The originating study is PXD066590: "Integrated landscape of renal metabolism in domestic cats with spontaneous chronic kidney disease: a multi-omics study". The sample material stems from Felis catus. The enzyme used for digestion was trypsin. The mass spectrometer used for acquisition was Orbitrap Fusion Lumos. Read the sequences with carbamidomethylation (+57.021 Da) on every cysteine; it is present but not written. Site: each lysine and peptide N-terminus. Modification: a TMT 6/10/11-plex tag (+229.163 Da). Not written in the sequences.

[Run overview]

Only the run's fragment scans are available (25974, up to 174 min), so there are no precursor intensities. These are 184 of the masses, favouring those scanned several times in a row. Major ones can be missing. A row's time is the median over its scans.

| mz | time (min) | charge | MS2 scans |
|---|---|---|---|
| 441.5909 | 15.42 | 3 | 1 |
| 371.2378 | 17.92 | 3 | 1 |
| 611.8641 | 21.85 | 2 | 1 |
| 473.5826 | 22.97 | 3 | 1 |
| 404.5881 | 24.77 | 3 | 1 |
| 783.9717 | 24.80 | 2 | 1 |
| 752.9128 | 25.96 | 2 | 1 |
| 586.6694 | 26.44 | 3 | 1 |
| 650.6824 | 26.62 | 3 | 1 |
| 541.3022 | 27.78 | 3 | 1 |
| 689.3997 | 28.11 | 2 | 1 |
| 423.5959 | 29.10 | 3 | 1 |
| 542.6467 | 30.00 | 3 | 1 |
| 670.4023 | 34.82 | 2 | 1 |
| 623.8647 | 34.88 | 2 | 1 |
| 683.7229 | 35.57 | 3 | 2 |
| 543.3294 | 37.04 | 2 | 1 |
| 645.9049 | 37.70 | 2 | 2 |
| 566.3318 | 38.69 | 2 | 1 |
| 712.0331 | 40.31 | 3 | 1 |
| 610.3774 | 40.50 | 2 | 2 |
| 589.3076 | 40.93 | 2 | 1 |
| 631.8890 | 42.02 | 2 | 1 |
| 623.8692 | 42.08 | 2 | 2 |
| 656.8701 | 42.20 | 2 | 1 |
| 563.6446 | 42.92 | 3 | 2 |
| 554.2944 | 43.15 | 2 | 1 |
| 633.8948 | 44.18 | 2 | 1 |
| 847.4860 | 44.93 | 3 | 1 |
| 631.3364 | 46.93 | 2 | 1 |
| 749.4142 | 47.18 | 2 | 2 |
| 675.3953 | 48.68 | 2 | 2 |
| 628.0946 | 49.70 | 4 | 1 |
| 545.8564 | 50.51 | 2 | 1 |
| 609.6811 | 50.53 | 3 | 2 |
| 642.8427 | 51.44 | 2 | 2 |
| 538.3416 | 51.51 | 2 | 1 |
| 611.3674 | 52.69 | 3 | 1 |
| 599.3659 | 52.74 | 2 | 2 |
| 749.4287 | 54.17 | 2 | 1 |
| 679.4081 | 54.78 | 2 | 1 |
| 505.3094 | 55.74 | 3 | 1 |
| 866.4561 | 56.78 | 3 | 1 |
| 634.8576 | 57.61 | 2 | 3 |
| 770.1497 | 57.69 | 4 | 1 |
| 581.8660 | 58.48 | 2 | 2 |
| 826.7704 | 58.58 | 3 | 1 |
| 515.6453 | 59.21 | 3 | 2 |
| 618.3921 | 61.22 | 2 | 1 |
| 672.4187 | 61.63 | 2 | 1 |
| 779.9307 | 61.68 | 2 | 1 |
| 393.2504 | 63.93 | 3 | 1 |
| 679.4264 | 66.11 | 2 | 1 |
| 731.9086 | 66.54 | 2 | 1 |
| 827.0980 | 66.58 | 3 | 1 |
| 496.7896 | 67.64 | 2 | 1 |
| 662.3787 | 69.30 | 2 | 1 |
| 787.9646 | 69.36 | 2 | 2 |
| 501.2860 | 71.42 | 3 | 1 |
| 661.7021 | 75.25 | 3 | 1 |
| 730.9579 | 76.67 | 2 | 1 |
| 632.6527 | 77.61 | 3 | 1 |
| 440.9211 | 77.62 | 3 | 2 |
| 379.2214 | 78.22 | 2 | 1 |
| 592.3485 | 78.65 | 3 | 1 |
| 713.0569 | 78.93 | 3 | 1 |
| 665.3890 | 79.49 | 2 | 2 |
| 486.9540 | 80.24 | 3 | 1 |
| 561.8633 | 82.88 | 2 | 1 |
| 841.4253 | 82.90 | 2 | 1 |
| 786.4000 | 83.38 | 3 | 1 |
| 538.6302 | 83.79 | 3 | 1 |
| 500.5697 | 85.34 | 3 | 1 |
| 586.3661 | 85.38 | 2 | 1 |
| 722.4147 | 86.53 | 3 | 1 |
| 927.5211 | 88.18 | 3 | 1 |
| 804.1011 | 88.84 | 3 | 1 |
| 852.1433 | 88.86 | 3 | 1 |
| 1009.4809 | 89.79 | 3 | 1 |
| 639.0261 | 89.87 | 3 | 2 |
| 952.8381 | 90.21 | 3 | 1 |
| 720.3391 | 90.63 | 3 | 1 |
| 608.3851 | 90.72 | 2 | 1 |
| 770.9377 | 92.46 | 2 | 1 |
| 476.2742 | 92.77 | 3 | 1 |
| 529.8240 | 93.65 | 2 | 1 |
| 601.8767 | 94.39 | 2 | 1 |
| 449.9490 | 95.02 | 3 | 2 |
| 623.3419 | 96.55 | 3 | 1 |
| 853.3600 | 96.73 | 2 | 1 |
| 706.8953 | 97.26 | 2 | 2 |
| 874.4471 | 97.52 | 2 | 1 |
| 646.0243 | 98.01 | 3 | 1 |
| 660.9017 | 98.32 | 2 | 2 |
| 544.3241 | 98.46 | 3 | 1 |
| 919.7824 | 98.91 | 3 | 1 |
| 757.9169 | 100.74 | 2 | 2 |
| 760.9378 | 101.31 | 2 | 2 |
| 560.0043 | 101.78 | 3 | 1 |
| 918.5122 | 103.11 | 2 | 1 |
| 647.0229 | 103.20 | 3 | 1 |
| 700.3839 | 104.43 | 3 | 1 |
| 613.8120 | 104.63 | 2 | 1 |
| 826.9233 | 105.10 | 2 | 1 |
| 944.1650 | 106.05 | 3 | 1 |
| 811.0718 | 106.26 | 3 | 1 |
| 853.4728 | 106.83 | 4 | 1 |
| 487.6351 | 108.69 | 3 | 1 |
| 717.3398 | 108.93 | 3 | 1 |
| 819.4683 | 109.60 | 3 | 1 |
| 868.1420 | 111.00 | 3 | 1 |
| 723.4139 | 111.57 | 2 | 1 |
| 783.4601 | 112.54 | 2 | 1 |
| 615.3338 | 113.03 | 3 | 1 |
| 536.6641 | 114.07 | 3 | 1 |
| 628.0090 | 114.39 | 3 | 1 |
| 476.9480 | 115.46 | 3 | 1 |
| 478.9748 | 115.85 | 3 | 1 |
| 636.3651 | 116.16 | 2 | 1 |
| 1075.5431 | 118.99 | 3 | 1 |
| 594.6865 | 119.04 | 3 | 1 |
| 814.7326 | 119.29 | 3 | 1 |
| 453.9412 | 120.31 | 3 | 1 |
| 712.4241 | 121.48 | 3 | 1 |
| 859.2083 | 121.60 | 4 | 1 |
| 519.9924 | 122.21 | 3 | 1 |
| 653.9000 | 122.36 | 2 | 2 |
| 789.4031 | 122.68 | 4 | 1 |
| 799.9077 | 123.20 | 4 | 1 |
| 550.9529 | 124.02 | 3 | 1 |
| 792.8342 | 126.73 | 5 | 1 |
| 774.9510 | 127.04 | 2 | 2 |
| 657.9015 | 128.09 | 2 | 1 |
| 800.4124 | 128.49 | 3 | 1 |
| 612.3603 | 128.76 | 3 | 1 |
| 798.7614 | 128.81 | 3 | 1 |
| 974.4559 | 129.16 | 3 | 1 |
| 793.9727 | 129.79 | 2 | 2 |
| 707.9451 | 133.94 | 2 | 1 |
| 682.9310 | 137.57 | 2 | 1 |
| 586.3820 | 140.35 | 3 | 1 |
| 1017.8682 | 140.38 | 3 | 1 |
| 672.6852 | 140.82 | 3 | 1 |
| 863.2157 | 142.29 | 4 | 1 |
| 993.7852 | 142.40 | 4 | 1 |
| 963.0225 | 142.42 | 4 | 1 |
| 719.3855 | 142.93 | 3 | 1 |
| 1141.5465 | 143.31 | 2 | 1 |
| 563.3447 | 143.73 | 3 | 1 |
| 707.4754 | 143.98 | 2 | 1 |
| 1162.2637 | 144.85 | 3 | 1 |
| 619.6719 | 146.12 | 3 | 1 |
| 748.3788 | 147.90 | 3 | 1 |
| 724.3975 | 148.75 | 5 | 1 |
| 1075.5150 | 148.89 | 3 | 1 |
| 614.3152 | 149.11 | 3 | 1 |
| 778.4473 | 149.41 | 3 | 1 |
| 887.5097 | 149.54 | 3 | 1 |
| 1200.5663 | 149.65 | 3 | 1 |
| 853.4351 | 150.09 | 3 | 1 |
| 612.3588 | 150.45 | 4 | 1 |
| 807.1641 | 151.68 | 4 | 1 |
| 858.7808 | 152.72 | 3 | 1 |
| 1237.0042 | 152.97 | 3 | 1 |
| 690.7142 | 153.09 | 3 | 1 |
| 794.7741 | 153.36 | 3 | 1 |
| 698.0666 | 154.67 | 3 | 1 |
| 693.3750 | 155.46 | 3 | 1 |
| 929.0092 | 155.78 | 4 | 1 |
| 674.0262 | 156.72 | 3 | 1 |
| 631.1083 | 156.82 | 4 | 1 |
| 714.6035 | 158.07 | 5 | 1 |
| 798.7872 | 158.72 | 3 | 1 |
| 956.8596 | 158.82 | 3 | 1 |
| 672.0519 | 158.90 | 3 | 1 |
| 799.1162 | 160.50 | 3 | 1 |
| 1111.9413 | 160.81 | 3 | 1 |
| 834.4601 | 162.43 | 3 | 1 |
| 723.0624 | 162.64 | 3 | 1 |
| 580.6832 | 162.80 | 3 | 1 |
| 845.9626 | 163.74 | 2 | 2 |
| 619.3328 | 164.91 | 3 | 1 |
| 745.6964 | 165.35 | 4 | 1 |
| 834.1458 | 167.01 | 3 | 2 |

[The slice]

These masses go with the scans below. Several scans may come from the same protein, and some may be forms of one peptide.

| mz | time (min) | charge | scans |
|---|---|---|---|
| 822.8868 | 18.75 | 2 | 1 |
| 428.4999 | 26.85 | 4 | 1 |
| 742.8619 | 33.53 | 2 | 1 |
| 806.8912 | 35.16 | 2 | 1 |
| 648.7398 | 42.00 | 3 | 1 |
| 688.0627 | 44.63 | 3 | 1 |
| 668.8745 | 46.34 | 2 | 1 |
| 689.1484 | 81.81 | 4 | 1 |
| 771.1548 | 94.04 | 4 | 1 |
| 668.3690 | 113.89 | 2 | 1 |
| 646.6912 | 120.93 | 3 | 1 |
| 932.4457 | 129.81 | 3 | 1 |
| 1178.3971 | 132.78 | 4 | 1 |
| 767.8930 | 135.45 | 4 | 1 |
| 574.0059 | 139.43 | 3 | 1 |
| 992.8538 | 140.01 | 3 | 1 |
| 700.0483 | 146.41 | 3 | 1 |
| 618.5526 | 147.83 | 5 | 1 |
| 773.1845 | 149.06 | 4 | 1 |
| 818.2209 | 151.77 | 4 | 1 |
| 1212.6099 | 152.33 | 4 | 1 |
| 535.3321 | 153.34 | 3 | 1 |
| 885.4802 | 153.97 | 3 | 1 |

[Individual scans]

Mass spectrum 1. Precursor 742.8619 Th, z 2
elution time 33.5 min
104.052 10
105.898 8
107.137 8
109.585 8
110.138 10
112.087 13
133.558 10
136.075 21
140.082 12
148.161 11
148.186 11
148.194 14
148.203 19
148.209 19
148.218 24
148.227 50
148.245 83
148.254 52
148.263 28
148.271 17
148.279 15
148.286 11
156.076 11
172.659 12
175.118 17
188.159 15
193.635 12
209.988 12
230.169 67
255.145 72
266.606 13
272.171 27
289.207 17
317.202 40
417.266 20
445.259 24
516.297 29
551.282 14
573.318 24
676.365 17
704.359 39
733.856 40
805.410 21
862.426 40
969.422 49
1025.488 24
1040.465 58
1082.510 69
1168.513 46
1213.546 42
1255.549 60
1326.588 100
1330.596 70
Best match: SQAGMTGYGMPR
Match probability: 99%
Ions assigned: 104.052 [imm. M], 112.087 [imm. R-NH3], 136.075 [imm. Y], 175.118 [y1], 230.169 [cleaved tag], 255.145 [y2-NH3], 272.171 [y2], 289.207 [a1], 317.202 [b1], 417.266 [a2], 445.259 [b2], 516.297 [b3], 573.318 [b4], 676.365 [a5], 704.359 [b5], 733.856 [p-H2O++], 805.410 [b6], 862.426 [b7], 969.422 [y9], 1025.488 [b8], 1040.465 [y10], 1082.510 [b9], 1168.513 [y11], 1213.546 [b10]

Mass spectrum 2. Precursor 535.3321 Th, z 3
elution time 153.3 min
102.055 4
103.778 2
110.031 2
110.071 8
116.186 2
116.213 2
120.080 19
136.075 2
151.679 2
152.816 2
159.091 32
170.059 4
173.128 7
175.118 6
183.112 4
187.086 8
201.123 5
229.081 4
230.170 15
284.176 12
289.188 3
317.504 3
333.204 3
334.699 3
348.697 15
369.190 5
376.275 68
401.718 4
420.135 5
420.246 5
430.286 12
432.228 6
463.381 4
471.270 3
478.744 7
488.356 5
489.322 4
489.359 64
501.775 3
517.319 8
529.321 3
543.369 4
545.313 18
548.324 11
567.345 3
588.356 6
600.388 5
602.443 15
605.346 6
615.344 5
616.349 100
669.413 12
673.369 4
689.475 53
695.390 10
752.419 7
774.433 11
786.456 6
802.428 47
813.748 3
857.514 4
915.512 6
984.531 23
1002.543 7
Best match: DSLAWLSLIK
Match probability: 99%
Ions assigned: 159.091 [imm. W], 173.128 [internal-SL-CO], 183.112 [internal-SL-H2O], 201.123 [internal-SL], 230.170 [cleaved tag], 376.275 [y1], 432.228 [b2], 489.359 [y2], 517.319 [a3], 545.313 [b3], 588.356 [a4], 602.443 [y3], 616.349 [b4], 689.475 [y4], 774.433 [a5], 802.428 [b5], 915.512 [b6], 984.531 [b7-H2O], 1002.543 [b7]

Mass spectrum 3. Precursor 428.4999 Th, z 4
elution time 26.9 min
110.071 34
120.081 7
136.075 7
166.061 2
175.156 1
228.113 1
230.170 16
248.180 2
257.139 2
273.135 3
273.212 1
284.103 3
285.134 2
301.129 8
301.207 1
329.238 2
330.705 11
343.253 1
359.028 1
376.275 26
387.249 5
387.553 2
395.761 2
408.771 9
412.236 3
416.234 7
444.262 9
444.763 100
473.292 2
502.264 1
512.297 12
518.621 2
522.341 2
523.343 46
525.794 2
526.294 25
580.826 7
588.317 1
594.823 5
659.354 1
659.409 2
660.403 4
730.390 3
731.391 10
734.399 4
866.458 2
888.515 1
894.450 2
Best match: ADKDYHFK
Match probability: 99%
Ions assigned: 110.071 [imm. H], 120.081 [imm. F], 136.075 [imm. Y], 230.170 [cleaved tag], 257.139 [internal-HF-CO], 273.135 [internal-YH-CO], 273.212 [a1], 285.134 [internal-HF], 301.129 [internal-YH], 301.207 [b1], 330.705 [y3++], 376.275 [y1], 387.249 [b3++], 412.236 [y4++], 416.234 [b2], 444.763 [b4++], 473.292 [internal-DK], 523.343 [y2], 526.294 [b5++], 588.317 [internal-DKD], 594.823 [b6++], 659.354 [b7-H2O++], 660.403 [y3], 888.515 [b4]

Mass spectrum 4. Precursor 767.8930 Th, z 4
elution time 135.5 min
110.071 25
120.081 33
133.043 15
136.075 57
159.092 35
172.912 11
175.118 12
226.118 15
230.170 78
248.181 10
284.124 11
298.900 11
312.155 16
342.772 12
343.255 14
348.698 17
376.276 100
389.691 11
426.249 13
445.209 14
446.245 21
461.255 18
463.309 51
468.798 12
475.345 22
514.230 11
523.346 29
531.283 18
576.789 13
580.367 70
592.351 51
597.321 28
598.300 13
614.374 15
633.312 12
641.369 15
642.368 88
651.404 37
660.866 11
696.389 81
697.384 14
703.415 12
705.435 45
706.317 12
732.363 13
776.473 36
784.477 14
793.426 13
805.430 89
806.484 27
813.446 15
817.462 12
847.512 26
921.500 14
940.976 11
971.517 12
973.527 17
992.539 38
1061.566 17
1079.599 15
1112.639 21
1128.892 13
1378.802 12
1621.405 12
Best match: HTEVPAGACPVDPFEAQWAALESK
Match probability: 99%
Ions assigned: 110.071 [imm. H], 120.081 [imm. F], 133.043 [imm. C(cam)], 159.092 [imm. W], 226.118 [internal-PAG], 230.170 [cleaved tag], 312.155 [internal-PVD], 348.698 [b4++], 376.276 [y1], 445.209 [internal-PFEA], 461.255 [b7++], 463.309 [y2], 576.789 [b9++], 592.351 [y3], 597.321 [b3], 696.389 [b4], 705.435 [y4], 732.363 [b12++], 776.473 [y5], 847.512 [y6], 921.500 [b7], 992.539 [b8]

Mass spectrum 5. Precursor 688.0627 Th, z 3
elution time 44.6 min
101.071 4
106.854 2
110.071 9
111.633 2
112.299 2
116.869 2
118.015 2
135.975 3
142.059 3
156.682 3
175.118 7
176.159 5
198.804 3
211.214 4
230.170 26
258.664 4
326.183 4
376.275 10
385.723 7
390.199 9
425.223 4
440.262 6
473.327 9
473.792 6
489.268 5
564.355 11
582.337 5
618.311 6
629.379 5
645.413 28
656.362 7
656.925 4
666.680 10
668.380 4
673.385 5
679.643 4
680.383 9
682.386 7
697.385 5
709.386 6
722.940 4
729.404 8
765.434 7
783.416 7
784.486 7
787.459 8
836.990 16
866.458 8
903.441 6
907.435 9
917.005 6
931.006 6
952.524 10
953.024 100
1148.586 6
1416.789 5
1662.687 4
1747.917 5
Best match: CVESTTLQIRPATK
Match probability: 99%
Ions assigned: 101.071 [imm. Q], 230.170 [cleaved tag], 376.275 [y1], 390.199 [b1], 489.268 [b2], 618.311 [b3], 645.413 [y4], 682.386 [p-NH3+++], 709.386 [b10++], 722.940 [y11++], 784.486 [y5-NH3], 787.459 [y12++], 836.990 [y13++], 907.435 [b6], 1148.586 [b8]

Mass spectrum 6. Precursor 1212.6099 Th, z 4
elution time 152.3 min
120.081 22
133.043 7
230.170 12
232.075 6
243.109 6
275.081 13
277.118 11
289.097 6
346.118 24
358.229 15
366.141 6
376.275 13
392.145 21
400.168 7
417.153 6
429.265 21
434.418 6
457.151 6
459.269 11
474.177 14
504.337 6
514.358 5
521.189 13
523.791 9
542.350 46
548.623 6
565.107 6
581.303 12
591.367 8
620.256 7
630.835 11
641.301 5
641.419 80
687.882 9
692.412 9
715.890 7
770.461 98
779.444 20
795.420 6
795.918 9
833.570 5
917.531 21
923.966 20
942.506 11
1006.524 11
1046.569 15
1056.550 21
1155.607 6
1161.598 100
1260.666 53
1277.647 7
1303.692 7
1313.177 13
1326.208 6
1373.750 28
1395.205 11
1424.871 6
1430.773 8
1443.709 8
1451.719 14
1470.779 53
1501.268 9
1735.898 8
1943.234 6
Best match: QALVEFEDVLGACNAVNYAADNQIYIAGHPAFVNYSTSQK at M+1
Match probability: 60%
Not ruled out: QALVEFEDVLGACNAVNYAADN[Deamidated]QIYIAGHPAFVNYSTSQK (20%); another sequence or form (20%)
Either deamidation, or the instrument picked a heavier isotope.
Ions assigned (top candidate): 120.081 [imm. F], 133.043 [imm. C(cam)], 230.170 [cleaved tag], 232.075 [internal-AC], 243.109 [internal-NQ], 275.081 [internal-CN], 277.118 [internal-EF], 289.097 [internal-GAC], 346.118 [internal-ACN], 358.229 [b1], 376.275 [y1], 392.145 [internal-FED], 417.153 [internal-ACNA], 429.265 [b2], 504.337 [y2], 514.358 [a3], 521.189 [internal-EFED], 542.350 [b3], 591.367 [y3], 641.419 [b4], 692.412 [y4], 770.461 [b5], 779.444 [y5], 795.420 [y12-H2O++], 795.918 [y12-H2O++ isotope], 917.531 [b6], 942.506 [y6], 1006.524 [y16++], 1046.569 [b7], 1056.550 [y7], 1161.598 [b8], 1260.666 [b9], 1373.750 [b10], 1430.773 [b11], 1470.779 [y11], 1735.898 [y14]

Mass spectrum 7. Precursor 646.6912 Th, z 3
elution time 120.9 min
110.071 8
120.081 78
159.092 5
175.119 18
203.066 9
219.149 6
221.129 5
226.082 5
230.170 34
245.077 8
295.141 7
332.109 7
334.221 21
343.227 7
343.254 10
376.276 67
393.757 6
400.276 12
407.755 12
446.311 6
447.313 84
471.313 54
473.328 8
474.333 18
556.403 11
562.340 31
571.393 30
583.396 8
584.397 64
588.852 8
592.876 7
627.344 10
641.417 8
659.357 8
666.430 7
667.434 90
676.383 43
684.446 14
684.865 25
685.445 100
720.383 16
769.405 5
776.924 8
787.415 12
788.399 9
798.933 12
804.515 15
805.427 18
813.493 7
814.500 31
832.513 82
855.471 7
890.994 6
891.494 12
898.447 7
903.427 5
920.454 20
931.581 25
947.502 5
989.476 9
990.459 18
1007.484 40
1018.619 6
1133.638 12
Best match: GLAITFVSDENDAK
Match probability: 99%
Ions assigned: 120.081 [imm. F], 203.066 [internal-SD], 230.170 [cleaved tag], 245.077 [internal-DE], 332.109 [internal-SDE], 376.276 [y1], 400.276 [b2], 447.313 [y2], 471.313 [b3], 556.403 [a4], 562.340 [y3], 584.397 [b4], 659.357 [y4-NH3], 667.434 [b5-H2O], 676.383 [y4], 685.445 [b5], 787.415 [y5-H2O], 788.399 [y5-NH3], 804.515 [a6], 805.427 [y5], 814.500 [b6-H2O], 832.513 [b6], 903.427 [y6-NH3], 920.454 [y6], 931.581 [b7], 989.476 [y7-H2O], 990.459 [y7-NH3], 1007.484 [y7], 1018.619 [b8], 1133.638 [b9]

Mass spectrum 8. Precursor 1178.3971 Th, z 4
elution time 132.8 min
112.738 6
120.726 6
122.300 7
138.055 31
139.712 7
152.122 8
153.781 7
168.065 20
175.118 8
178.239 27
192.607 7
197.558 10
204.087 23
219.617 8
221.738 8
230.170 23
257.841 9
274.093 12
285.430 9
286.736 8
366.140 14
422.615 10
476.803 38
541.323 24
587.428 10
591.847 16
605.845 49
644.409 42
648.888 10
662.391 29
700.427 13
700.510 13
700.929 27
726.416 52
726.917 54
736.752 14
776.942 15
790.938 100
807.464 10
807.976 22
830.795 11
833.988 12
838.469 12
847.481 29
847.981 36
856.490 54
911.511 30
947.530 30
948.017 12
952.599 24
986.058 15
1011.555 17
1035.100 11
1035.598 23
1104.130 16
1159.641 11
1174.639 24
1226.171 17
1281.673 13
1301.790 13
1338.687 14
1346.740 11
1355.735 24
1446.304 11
Best match: KLHDEEIQELQAQIQDQHVQIDVDVSKPDLTAALR
Match probability: 90%
Ions assigned: 175.118 [y1], 230.170 [cleaved tag], 476.803 [b4++], 541.323 [b5++], 587.428 [b1], 605.845 [b6++], 644.409 [y6], 662.391 [b7++], 700.427 [y11++], 700.510 [b2], 726.416 [b8++], 726.917 [b8++ isotope], 790.938 [b9++], 847.481 [b10++], 847.981 [b10++ isotope], 856.490 [y8], 911.511 [b11++], 952.599 [b4], 1035.100 [y17++], 1035.598 [y17++ isotope]

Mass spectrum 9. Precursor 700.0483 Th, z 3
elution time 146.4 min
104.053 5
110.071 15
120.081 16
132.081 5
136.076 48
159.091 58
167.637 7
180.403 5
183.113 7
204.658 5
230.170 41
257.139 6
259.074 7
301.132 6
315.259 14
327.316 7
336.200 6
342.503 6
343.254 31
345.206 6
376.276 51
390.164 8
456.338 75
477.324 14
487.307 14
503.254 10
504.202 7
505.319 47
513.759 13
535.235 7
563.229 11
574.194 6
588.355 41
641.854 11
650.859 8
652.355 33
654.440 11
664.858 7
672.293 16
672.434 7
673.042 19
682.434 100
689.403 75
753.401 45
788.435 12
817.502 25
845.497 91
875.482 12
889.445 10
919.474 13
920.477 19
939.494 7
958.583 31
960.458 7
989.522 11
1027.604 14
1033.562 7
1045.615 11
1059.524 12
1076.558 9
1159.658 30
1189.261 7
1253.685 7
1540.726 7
Best match: ILPEYLSNWTM[Oxidation]EK
Match probability: 99%
Ions assigned: 104.053 [imm. M], 136.076 [imm. Y], 159.091 [imm. W], 230.170 [cleaved tag], 301.132 [internal-NW], 315.259 [a1], 343.254 [b1], 376.276 [y1], 390.164 [internal-PEY], 456.338 [b2], 487.307 [y2-H2O], 503.254 [internal-LPEY], 505.319 [y2], 588.355 [y3-CH4SO], 652.355 [y3], 654.440 [a4], 682.434 [b4], 689.403 [y4-CH4SO], 753.401 [y4], 817.502 [a5], 845.497 [b5], 875.482 [y5-CH4SO], 958.583 [b6], 989.522 [y6-CH4SO], 1027.604 [b7-H2O], 1045.615 [b7], 1076.558 [y7-CH4SO], 1159.658 [b8]

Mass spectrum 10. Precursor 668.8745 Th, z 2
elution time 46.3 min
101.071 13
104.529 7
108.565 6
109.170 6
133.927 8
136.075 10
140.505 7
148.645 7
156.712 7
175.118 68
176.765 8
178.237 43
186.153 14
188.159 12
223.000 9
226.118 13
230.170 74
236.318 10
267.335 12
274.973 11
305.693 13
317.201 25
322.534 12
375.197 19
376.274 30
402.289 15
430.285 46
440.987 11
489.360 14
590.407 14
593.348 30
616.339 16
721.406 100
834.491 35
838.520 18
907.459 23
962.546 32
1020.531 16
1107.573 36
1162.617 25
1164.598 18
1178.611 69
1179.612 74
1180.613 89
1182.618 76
Best match: SLYQLQAER
Match probability: 99%
Ions assigned: 101.071 [imm. Q], 136.075 [imm. Y], 175.118 [y1], 230.170 [cleaved tag], 317.201 [b1], 375.197 [y3], 402.289 [a2], 430.285 [b2], 593.348 [b3], 616.339 [y5], 721.406 [b4], 834.491 [b5], 907.459 [y7], 962.546 [b6], 1162.617 [b8]

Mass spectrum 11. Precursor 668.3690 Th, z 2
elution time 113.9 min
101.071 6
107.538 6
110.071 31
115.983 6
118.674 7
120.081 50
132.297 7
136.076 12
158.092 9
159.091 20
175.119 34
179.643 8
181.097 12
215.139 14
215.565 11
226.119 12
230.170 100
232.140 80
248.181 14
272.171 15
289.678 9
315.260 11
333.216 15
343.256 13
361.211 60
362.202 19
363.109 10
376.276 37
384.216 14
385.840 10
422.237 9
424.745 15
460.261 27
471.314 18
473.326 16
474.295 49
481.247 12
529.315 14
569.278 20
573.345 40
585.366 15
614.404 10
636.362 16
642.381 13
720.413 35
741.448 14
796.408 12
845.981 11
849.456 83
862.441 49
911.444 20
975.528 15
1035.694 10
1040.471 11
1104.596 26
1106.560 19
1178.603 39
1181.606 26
Best match: MLPAVTFDGR
Match probability: 99%
Ions assigned: 120.081 [imm. F], 158.092 [y1-NH3], 175.119 [y1], 230.170 [cleaved tag], 232.140 [y2], 333.216 [a1], 361.211 [b1], 474.295 [b2], 642.381 [b4], 741.448 [b5], 862.441 [y8], 975.528 [y9], 1104.596 [b8]

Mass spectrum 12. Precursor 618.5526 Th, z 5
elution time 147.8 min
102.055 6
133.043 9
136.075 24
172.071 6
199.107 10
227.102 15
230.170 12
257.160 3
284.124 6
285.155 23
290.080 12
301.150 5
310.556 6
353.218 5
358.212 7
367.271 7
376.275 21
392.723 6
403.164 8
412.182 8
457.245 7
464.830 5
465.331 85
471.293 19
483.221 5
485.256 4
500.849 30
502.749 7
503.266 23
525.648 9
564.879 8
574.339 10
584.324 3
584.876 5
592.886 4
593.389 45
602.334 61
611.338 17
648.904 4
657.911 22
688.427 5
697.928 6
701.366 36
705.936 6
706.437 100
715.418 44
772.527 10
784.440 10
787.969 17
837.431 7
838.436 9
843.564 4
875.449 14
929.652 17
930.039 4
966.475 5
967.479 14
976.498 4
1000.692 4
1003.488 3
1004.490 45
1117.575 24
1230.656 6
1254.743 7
Best match: DGTVLCELINGLYPEGQAPVKK
Match probability: 99%
Ions assigned: 102.055 [imm. E], 133.043 [imm. C(cam)], 136.075 [imm. Y], 172.071 [internal-NG], 199.107 [internal-PE-CO], 227.102 [internal-PE], 230.170 [cleaved tag], 284.124 [internal-PEG], 285.155 [internal-ING], 290.080 [internal-CE], 310.556 [y4+++], 367.271 [y2++], 376.275 [y1], 403.164 [internal-LCE], 412.182 [internal-PEGQ], 465.331 [y4++], 471.293 [y9+++], 483.221 [internal-PEGQA], 485.256 [b3-H2O], 500.849 [y5++], 503.266 [b3], 525.648 [y10+++], 564.879 [y6++], 574.339 [a4], 584.324 [b4-H2O], 584.876 [y7-NH3++], 593.389 [y7++], 602.334 [b4], 648.904 [y8-H2O++], 657.911 [y8++], 697.928 [y9-NH3++], 706.437 [y9++], 715.418 [b5], 787.969 [y10++], 875.449 [b6], 929.652 [y4], 930.039 [y13++], 976.498 [a7], 1000.692 [y5], 1004.490 [b7], 1117.575 [b8], 1230.656 [b9]

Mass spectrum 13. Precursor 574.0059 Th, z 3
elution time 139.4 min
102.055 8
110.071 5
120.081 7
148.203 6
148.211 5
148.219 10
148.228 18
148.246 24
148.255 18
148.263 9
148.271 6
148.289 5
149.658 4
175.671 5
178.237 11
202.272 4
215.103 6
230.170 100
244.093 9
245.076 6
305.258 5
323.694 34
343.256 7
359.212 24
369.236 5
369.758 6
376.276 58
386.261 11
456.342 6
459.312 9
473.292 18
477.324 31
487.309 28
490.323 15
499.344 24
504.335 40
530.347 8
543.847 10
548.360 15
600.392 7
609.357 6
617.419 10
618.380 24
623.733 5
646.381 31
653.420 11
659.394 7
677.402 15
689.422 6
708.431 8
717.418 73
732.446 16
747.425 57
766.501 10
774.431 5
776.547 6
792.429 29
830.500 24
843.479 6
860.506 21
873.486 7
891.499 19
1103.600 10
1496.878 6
Best match: LFQELQDLQK
Match probability: 99%
Ions assigned: 102.055 [imm. E], 120.081 [imm. F], 230.170 [cleaved tag], 343.256 [b1], 376.276 [y1], 487.309 [y2-NH3], 490.323 [b2], 504.335 [y2], 600.392 [y3-NH3], 617.419 [y3], 618.380 [b3], 732.446 [y4], 747.425 [b4], 843.479 [b5-NH3], 860.506 [b5], 1103.600 [b7]
Likely co-fragmented peptide: VGLM[Oxidation]AIVDEATK [z=3] - 386.261 [b2], 477.324 [y2], 499.344 [b3], 548.360 [y3], 646.381 [b4], 677.402 [y4], 717.418 [b5], 792.429 [y5], 830.500 [b6], 891.499 [y6]

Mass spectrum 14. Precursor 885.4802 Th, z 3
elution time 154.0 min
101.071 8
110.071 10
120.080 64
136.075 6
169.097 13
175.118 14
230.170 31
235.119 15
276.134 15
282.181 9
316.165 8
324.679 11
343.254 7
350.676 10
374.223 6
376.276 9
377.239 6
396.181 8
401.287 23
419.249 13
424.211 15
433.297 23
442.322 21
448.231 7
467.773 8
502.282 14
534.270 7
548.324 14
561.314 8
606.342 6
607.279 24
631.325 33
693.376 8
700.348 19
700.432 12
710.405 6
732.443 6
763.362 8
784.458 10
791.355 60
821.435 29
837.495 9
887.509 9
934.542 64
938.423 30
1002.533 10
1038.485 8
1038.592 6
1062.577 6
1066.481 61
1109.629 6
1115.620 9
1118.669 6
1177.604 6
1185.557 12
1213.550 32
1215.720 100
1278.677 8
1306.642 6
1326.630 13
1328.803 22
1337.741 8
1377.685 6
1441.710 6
Best match: GSQECFQFILPALPHAIDLLR
Match probability: 99%
Ions assigned: 101.071 [imm. Q], 110.071 [imm. H], 120.080 [imm. F], 169.097 [internal-PA], 175.118 [y1], 230.170 [cleaved tag], 235.119 [internal-PH], 276.134 [internal-FQ], 282.181 [internal-LPA], 374.223 [b2], 401.287 [y3], 419.249 [y7++], 467.773 [y8++], 502.282 [b3], 534.270 [internal-PHAID], 631.325 [b4], 700.432 [y6], 763.362 [a5], 791.355 [b5], 837.495 [y7], 934.542 [y8], 938.423 [b6], 1038.485 [a7], 1066.481 [b7], 1118.669 [y10], 1185.557 [a8], 1213.550 [b8], 1215.720 [y11], 1326.630 [b9], 1328.803 [y12]

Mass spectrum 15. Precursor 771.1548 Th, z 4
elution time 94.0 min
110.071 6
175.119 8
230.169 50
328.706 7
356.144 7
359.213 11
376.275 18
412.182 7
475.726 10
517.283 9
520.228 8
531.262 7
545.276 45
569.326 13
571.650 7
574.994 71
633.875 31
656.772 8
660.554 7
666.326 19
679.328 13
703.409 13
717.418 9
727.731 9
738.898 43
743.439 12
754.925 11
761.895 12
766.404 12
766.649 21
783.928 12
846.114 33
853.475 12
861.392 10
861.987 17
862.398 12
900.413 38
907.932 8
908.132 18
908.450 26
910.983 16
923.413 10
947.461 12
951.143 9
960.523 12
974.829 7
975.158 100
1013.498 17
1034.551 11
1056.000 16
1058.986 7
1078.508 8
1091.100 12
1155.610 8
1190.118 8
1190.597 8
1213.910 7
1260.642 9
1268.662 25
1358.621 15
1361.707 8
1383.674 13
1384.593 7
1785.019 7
Best match: not identified

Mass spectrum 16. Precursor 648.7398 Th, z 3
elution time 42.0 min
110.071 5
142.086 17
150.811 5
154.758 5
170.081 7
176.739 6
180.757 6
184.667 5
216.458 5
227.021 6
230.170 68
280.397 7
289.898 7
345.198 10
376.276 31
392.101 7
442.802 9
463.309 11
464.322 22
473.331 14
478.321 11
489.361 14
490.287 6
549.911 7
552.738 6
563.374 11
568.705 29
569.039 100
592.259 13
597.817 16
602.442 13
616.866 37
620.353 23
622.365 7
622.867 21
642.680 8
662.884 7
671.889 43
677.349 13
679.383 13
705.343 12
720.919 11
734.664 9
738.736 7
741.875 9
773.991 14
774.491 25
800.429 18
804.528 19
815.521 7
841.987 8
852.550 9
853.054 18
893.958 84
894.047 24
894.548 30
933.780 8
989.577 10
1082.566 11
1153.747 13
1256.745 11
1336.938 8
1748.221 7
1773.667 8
Best match: TKPVAGGTGDIIK
Match probability: 99%
Ions assigned: 230.170 [cleaved tag], 376.276 [y1], 442.802 [b4++], 478.321 [b5++], 489.361 [y2], 602.442 [y3], 662.884 [b10-H2O++], 671.889 [b10++], 774.491 [y5], 989.577 [y8], 1256.745 [y11]

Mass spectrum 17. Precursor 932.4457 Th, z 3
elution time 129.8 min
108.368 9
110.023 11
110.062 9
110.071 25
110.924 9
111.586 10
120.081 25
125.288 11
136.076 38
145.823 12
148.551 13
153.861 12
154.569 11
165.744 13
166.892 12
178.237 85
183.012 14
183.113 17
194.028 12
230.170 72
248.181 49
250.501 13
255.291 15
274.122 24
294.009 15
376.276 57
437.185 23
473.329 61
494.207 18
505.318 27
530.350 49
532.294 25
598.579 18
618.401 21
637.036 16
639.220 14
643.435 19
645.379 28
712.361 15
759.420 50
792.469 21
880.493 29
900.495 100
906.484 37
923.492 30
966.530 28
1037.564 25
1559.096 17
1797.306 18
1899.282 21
Best match: unidentified

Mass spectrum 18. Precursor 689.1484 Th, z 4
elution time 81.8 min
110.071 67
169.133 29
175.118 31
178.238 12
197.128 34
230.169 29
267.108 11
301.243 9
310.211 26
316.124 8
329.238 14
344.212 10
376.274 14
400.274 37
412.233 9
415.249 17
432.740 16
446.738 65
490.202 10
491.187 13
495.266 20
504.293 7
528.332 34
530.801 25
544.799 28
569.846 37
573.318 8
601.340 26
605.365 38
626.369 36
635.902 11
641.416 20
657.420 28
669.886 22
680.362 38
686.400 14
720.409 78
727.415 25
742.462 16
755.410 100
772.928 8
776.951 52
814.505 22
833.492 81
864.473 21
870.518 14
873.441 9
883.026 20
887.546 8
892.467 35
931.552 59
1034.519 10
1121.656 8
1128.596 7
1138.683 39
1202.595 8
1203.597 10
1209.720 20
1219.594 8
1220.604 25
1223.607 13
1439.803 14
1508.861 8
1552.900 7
Best match: VAPEEHPVLLTEAPLNPKANR
Match probability: 99%
Ions assigned: 110.071 [imm. H], 169.133 [internal-PV-CO], 175.118 [y1], 197.128 [internal-PV], 230.169 [cleaved tag], 267.108 [internal-EH], 301.243 [a1], 310.211 [internal-PVL], 329.238 [b1], 400.274 [b2], 446.738 [b6++], 495.266 [b7++], 544.799 [b8++], 569.846 [y8++], 601.340 [b9++], 605.365 [y9++], 626.369 [b4], 669.886 [y10++], 720.409 [y11++], 727.415 [a5], 755.410 [b5], 772.928 [b12++], 776.951 [y12++], 814.505 [y5], 833.492 [y13++], 864.473 [a6], 883.026 [y14++], 892.467 [b6], 931.552 [y15++], 1121.656 [y8-NH3], 1138.683 [y8], 1209.720 [y9], 1439.803 [y11], 1552.900 [y12]

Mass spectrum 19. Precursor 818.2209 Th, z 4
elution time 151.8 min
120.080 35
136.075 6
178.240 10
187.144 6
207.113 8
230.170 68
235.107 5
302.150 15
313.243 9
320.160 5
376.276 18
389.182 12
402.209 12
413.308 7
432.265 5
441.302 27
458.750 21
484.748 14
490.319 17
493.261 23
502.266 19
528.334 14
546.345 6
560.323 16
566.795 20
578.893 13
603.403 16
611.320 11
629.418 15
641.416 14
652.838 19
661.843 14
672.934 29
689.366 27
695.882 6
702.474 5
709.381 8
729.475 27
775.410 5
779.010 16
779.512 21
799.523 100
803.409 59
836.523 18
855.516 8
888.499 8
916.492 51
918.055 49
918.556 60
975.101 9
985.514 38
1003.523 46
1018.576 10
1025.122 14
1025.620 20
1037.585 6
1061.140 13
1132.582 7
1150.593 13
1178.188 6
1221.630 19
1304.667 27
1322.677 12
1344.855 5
Best match: TTQENISFATIYDVLSTKPVLNK
Match probability: 99%
Ions assigned: 120.080 [imm. F], 136.075 [imm. Y], 207.113 [internal-SF-CO], 230.170 [cleaved tag], 235.107 [internal-SF], 302.150 [internal-FAT-H2O], 320.160 [internal-FAT], 376.276 [y1], 432.265 [b2], 490.319 [y2], 528.334 [internal-STK-H2O], 546.345 [internal-STK], 560.323 [b3], 578.893 [y6++], 603.403 [y3], 629.418 [y7++], 672.934 [y8++], 689.366 [b4], 702.474 [y4], 729.475 [y9++], 775.410 [a5], 779.010 [y10++], 779.512 [y10++ isotope], 799.523 [y5], 803.409 [b5], 836.523 [y11++], 888.499 [a6], 916.492 [b6], 918.055 [y12++], 918.556 [y12++ isotope], 985.514 [b7-H2O], 1003.523 [b7], 1025.122 [y14++], 1025.620 [y14++ isotope], 1132.582 [b8-H2O], 1150.593 [b8], 1221.630 [b9], 1304.667 [b10-H2O], 1322.677 [b10], 1344.855 [y8]

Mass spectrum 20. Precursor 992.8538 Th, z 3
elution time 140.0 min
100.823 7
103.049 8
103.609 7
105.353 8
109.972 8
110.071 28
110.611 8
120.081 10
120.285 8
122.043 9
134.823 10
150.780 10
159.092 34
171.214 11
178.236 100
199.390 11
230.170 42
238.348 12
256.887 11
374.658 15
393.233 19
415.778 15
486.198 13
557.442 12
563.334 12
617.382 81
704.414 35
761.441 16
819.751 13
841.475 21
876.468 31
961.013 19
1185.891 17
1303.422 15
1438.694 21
Best match: YIGPTDFQEGTWIGVELHSPSGK
Match probability: 90%
Ions assigned: 110.071 [imm. H], 120.081 [imm. F], 159.092 [imm. W], 230.170 [cleaved tag], 393.233 [b1], 563.334 [b3], 617.382 [y4], 704.414 [y5], 761.441 [b5], 841.475 [y6], 876.468 [b6], 1438.694 [b11]

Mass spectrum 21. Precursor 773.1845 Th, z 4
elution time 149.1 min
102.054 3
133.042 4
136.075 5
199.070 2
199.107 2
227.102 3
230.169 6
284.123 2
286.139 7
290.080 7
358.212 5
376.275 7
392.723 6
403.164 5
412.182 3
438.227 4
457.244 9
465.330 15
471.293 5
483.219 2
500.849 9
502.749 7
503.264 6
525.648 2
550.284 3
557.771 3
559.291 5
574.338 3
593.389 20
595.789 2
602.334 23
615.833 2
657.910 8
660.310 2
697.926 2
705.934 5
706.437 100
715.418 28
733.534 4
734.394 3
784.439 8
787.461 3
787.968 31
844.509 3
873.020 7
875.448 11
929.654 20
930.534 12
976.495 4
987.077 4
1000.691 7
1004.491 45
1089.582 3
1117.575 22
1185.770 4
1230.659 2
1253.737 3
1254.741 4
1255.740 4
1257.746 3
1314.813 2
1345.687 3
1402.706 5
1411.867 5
Compared with scan 12, this peptide measures about 0.98 Da heavier. Recurring here: that scan's y5, y5++, y7++, y8++, y9++, y9+++, y10++ and y10+++. Shifted by that mass, divided by the ion's charge: that scan's y13++ to 930.534.
Best match: DGTVLCELIN[Deamidated]GLYPEGQAPVKK
Match probability: 99%
Ions assigned: 102.054 [imm. E], 133.042 [imm. C(cam)], 136.075 [imm. Y], 199.107 [internal-PE-CO], 227.102 [internal-PE], 230.169 [cleaved tag], 284.123 [internal-PEG], 286.139 [internal-IN[Deamidated]G], 290.080 [internal-CE], 376.275 [y1], 403.164 [internal-LCE], 412.182 [internal-PEGQ], 465.330 [y4++], 471.293 [y9+++], 483.219 [internal-PEGQA], 500.849 [y5++], 503.264 [b3], 525.648 [y10+++], 574.338 [a4], 593.389 [y7++], 602.334 [b4], 657.910 [y8++], 697.926 [y9-NH3++], 706.437 [y9++], 715.418 [b5], 733.534 [y2], 787.968 [y10++], 844.509 [y11++], 873.020 [y12++], 875.448 [b6], 929.654 [y4], 930.534 [y13++], 976.495 [a7], 987.077 [y14++], 1000.691 [y5], 1004.491 [b7], 1089.582 [a8], 1117.575 [b8], 1185.770 [y7], 1230.659 [b9], 1314.813 [y8], 1345.687 [b10], 1402.706 [b11], 1411.867 [y9]

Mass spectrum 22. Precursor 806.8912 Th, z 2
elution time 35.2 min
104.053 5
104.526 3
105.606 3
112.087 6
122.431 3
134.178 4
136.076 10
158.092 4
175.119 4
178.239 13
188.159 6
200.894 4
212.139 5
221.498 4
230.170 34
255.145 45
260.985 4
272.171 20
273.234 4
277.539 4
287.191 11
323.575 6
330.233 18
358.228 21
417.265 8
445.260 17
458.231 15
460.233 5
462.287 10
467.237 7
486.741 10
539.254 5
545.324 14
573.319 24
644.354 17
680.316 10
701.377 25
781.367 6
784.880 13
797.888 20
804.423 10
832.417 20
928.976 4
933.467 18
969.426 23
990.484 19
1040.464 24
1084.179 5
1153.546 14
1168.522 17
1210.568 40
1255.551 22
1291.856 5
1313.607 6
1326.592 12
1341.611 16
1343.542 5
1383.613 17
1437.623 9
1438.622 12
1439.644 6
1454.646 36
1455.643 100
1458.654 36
Compared with scan 1, this peptide measures about 128.06 Da heavier. The peaks in common include that scan's y1, y2, y9, y10 and y11. Moved by the same mass: scan 1's b1 to 445.260 (b3 here), b2 to 573.319 (b4 here), b3 to 644.354 (b5 here), b4 to 701.377 (b6 here), b5 to 832.417 (b7 here).
Best match: GASQAGMTGYGMPR
Match probability: 99%
Ions assigned: 104.053 [imm. M], 112.087 [imm. R-NH3], 136.076 [imm. Y], 158.092 [y1-NH3], 175.119 [y1], 230.170 [cleaved tag], 255.145 [y2-NH3], 272.171 [y2], 287.191 [b1], 330.233 [a2], 358.228 [b2], 417.265 [a3], 445.260 [b3], 460.233 [y4], 545.324 [a4], 573.319 [b4], 644.354 [b5], 680.316 [y6], 701.377 [b6], 781.367 [y7], 797.888 [p-H2O++], 804.423 [a7], 832.417 [b7], 933.467 [b8], 969.426 [y9], 990.484 [b9], 1040.464 [y10], 1153.546 [b10], 1168.522 [y11], 1210.568 [b11], 1255.551 [y12], 1313.607 [a12], 1326.592 [y13], 1341.611 [b12]

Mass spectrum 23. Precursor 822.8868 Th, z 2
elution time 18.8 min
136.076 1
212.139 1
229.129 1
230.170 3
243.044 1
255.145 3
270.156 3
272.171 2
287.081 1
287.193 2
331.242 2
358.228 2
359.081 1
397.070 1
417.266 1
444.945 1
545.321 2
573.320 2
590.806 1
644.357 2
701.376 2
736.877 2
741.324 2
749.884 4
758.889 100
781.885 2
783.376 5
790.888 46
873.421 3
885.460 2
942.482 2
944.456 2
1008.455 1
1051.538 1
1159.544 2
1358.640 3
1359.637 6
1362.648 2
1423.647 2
Against scan 22, this peptide measures about 31.99 Da heavier. Recurring here: scan 22's b1, b2, b4, b5, b6 and y2.
Best match: GASQAGM[Oxidation]TGYGM[Oxidation]PR
Match probability: 90%
Ions assigned: 136.076 [imm. Y], 230.170 [cleaved tag], 255.145 [y2-NH3], 272.171 [y2], 287.193 [b1], 358.228 [b2], 417.266 [a3], 545.321 [a4], 573.320 [b4], 644.357 [b5], 701.376 [b6], 790.888 [p-CH4SO++], 885.460 [b8-CH4SO], 942.482 [b9-CH4SO], 1008.455 [y10-CH4SO]

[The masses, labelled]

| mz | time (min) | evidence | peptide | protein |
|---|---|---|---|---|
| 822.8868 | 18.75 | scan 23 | GASQAGM[Oxidation]TGYGM[Oxidation]PR | TAGLN2 |
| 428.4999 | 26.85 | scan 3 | ADKDYHFK | NPM1 |
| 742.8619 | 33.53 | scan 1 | SQAGMTGYGMPR | TAGLN2 |
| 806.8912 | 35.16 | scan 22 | GASQAGMTGYGMPR | TAGLN2 |
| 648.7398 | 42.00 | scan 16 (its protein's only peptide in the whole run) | TKPVAGGTGDIIK | GCC2 (rests on one peptide) |
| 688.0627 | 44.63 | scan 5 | CVESTTLQIRPATK | SYNPO2 |
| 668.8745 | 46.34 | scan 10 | SLYQLQAER | UAP1L1 |
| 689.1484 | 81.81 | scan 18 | VAPEEHPVLLTEAPLNPKANR | ACTB |
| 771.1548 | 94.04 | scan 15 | unlabelled | - |
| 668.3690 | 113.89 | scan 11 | MLPAVTFDGR | UAP1L1 |
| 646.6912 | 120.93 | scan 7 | GLAITFVSDENDAK | DDX39B |
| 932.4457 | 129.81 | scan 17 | unlabelled | - |
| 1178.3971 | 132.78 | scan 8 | KLHDEEIQELQAQIQDQHVQIDVDVSKPDLTAALR | VIM |
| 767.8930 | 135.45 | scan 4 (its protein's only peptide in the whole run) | HTEVPAGACPVDPFEAQWAALESK | NUMB (rests on one peptide) |
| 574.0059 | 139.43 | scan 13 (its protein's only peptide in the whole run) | LFQELQDLQK | ARHGEF10L (rests on one peptide) |
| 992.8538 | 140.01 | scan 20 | YIGPTDFQEGTWIGVELHSPSGK | KIF13B |
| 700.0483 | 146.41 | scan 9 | ILPEYLSNWTM[Oxidation]EK | AIFM1 |
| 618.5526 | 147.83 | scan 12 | DGTVLCELINGLYPEGQAPVKK | TAGLN2 |
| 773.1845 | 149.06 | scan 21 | DGTVLCELIN[Deamidated]GLYPEGQAPVKK | TAGLN2 |
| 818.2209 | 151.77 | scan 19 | TTQENISFATIYDVLSTKPVLNK | ASAH1 |
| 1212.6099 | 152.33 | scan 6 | QALVEFEDVLGACNAVNYAADNQIYIAGHPAFVNYSTSQK at M+1 (uncertain) | HNRNPL, if the peptide is right |
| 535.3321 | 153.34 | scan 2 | DSLAWLSLIK | DERA |
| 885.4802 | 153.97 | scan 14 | GSQECFQFILPALPHAIDLLR | GPHN |

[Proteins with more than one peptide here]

- Scans 1, 12, 21, 22 and 23: 3 peptides of Transgelin (TAGLN2, A0ABI7XMM5). These scans cover residues 126-147 and 251-264 of its 267 residues.
- Scans 10 and 11: 2 peptides of UDP-N-acetylglucosamine pyrophosphorylase 1 like 1 (UAP1L1, A0ABI7Z7D8). These scans cover residues 137-145 and 201-210 of its 469 residues.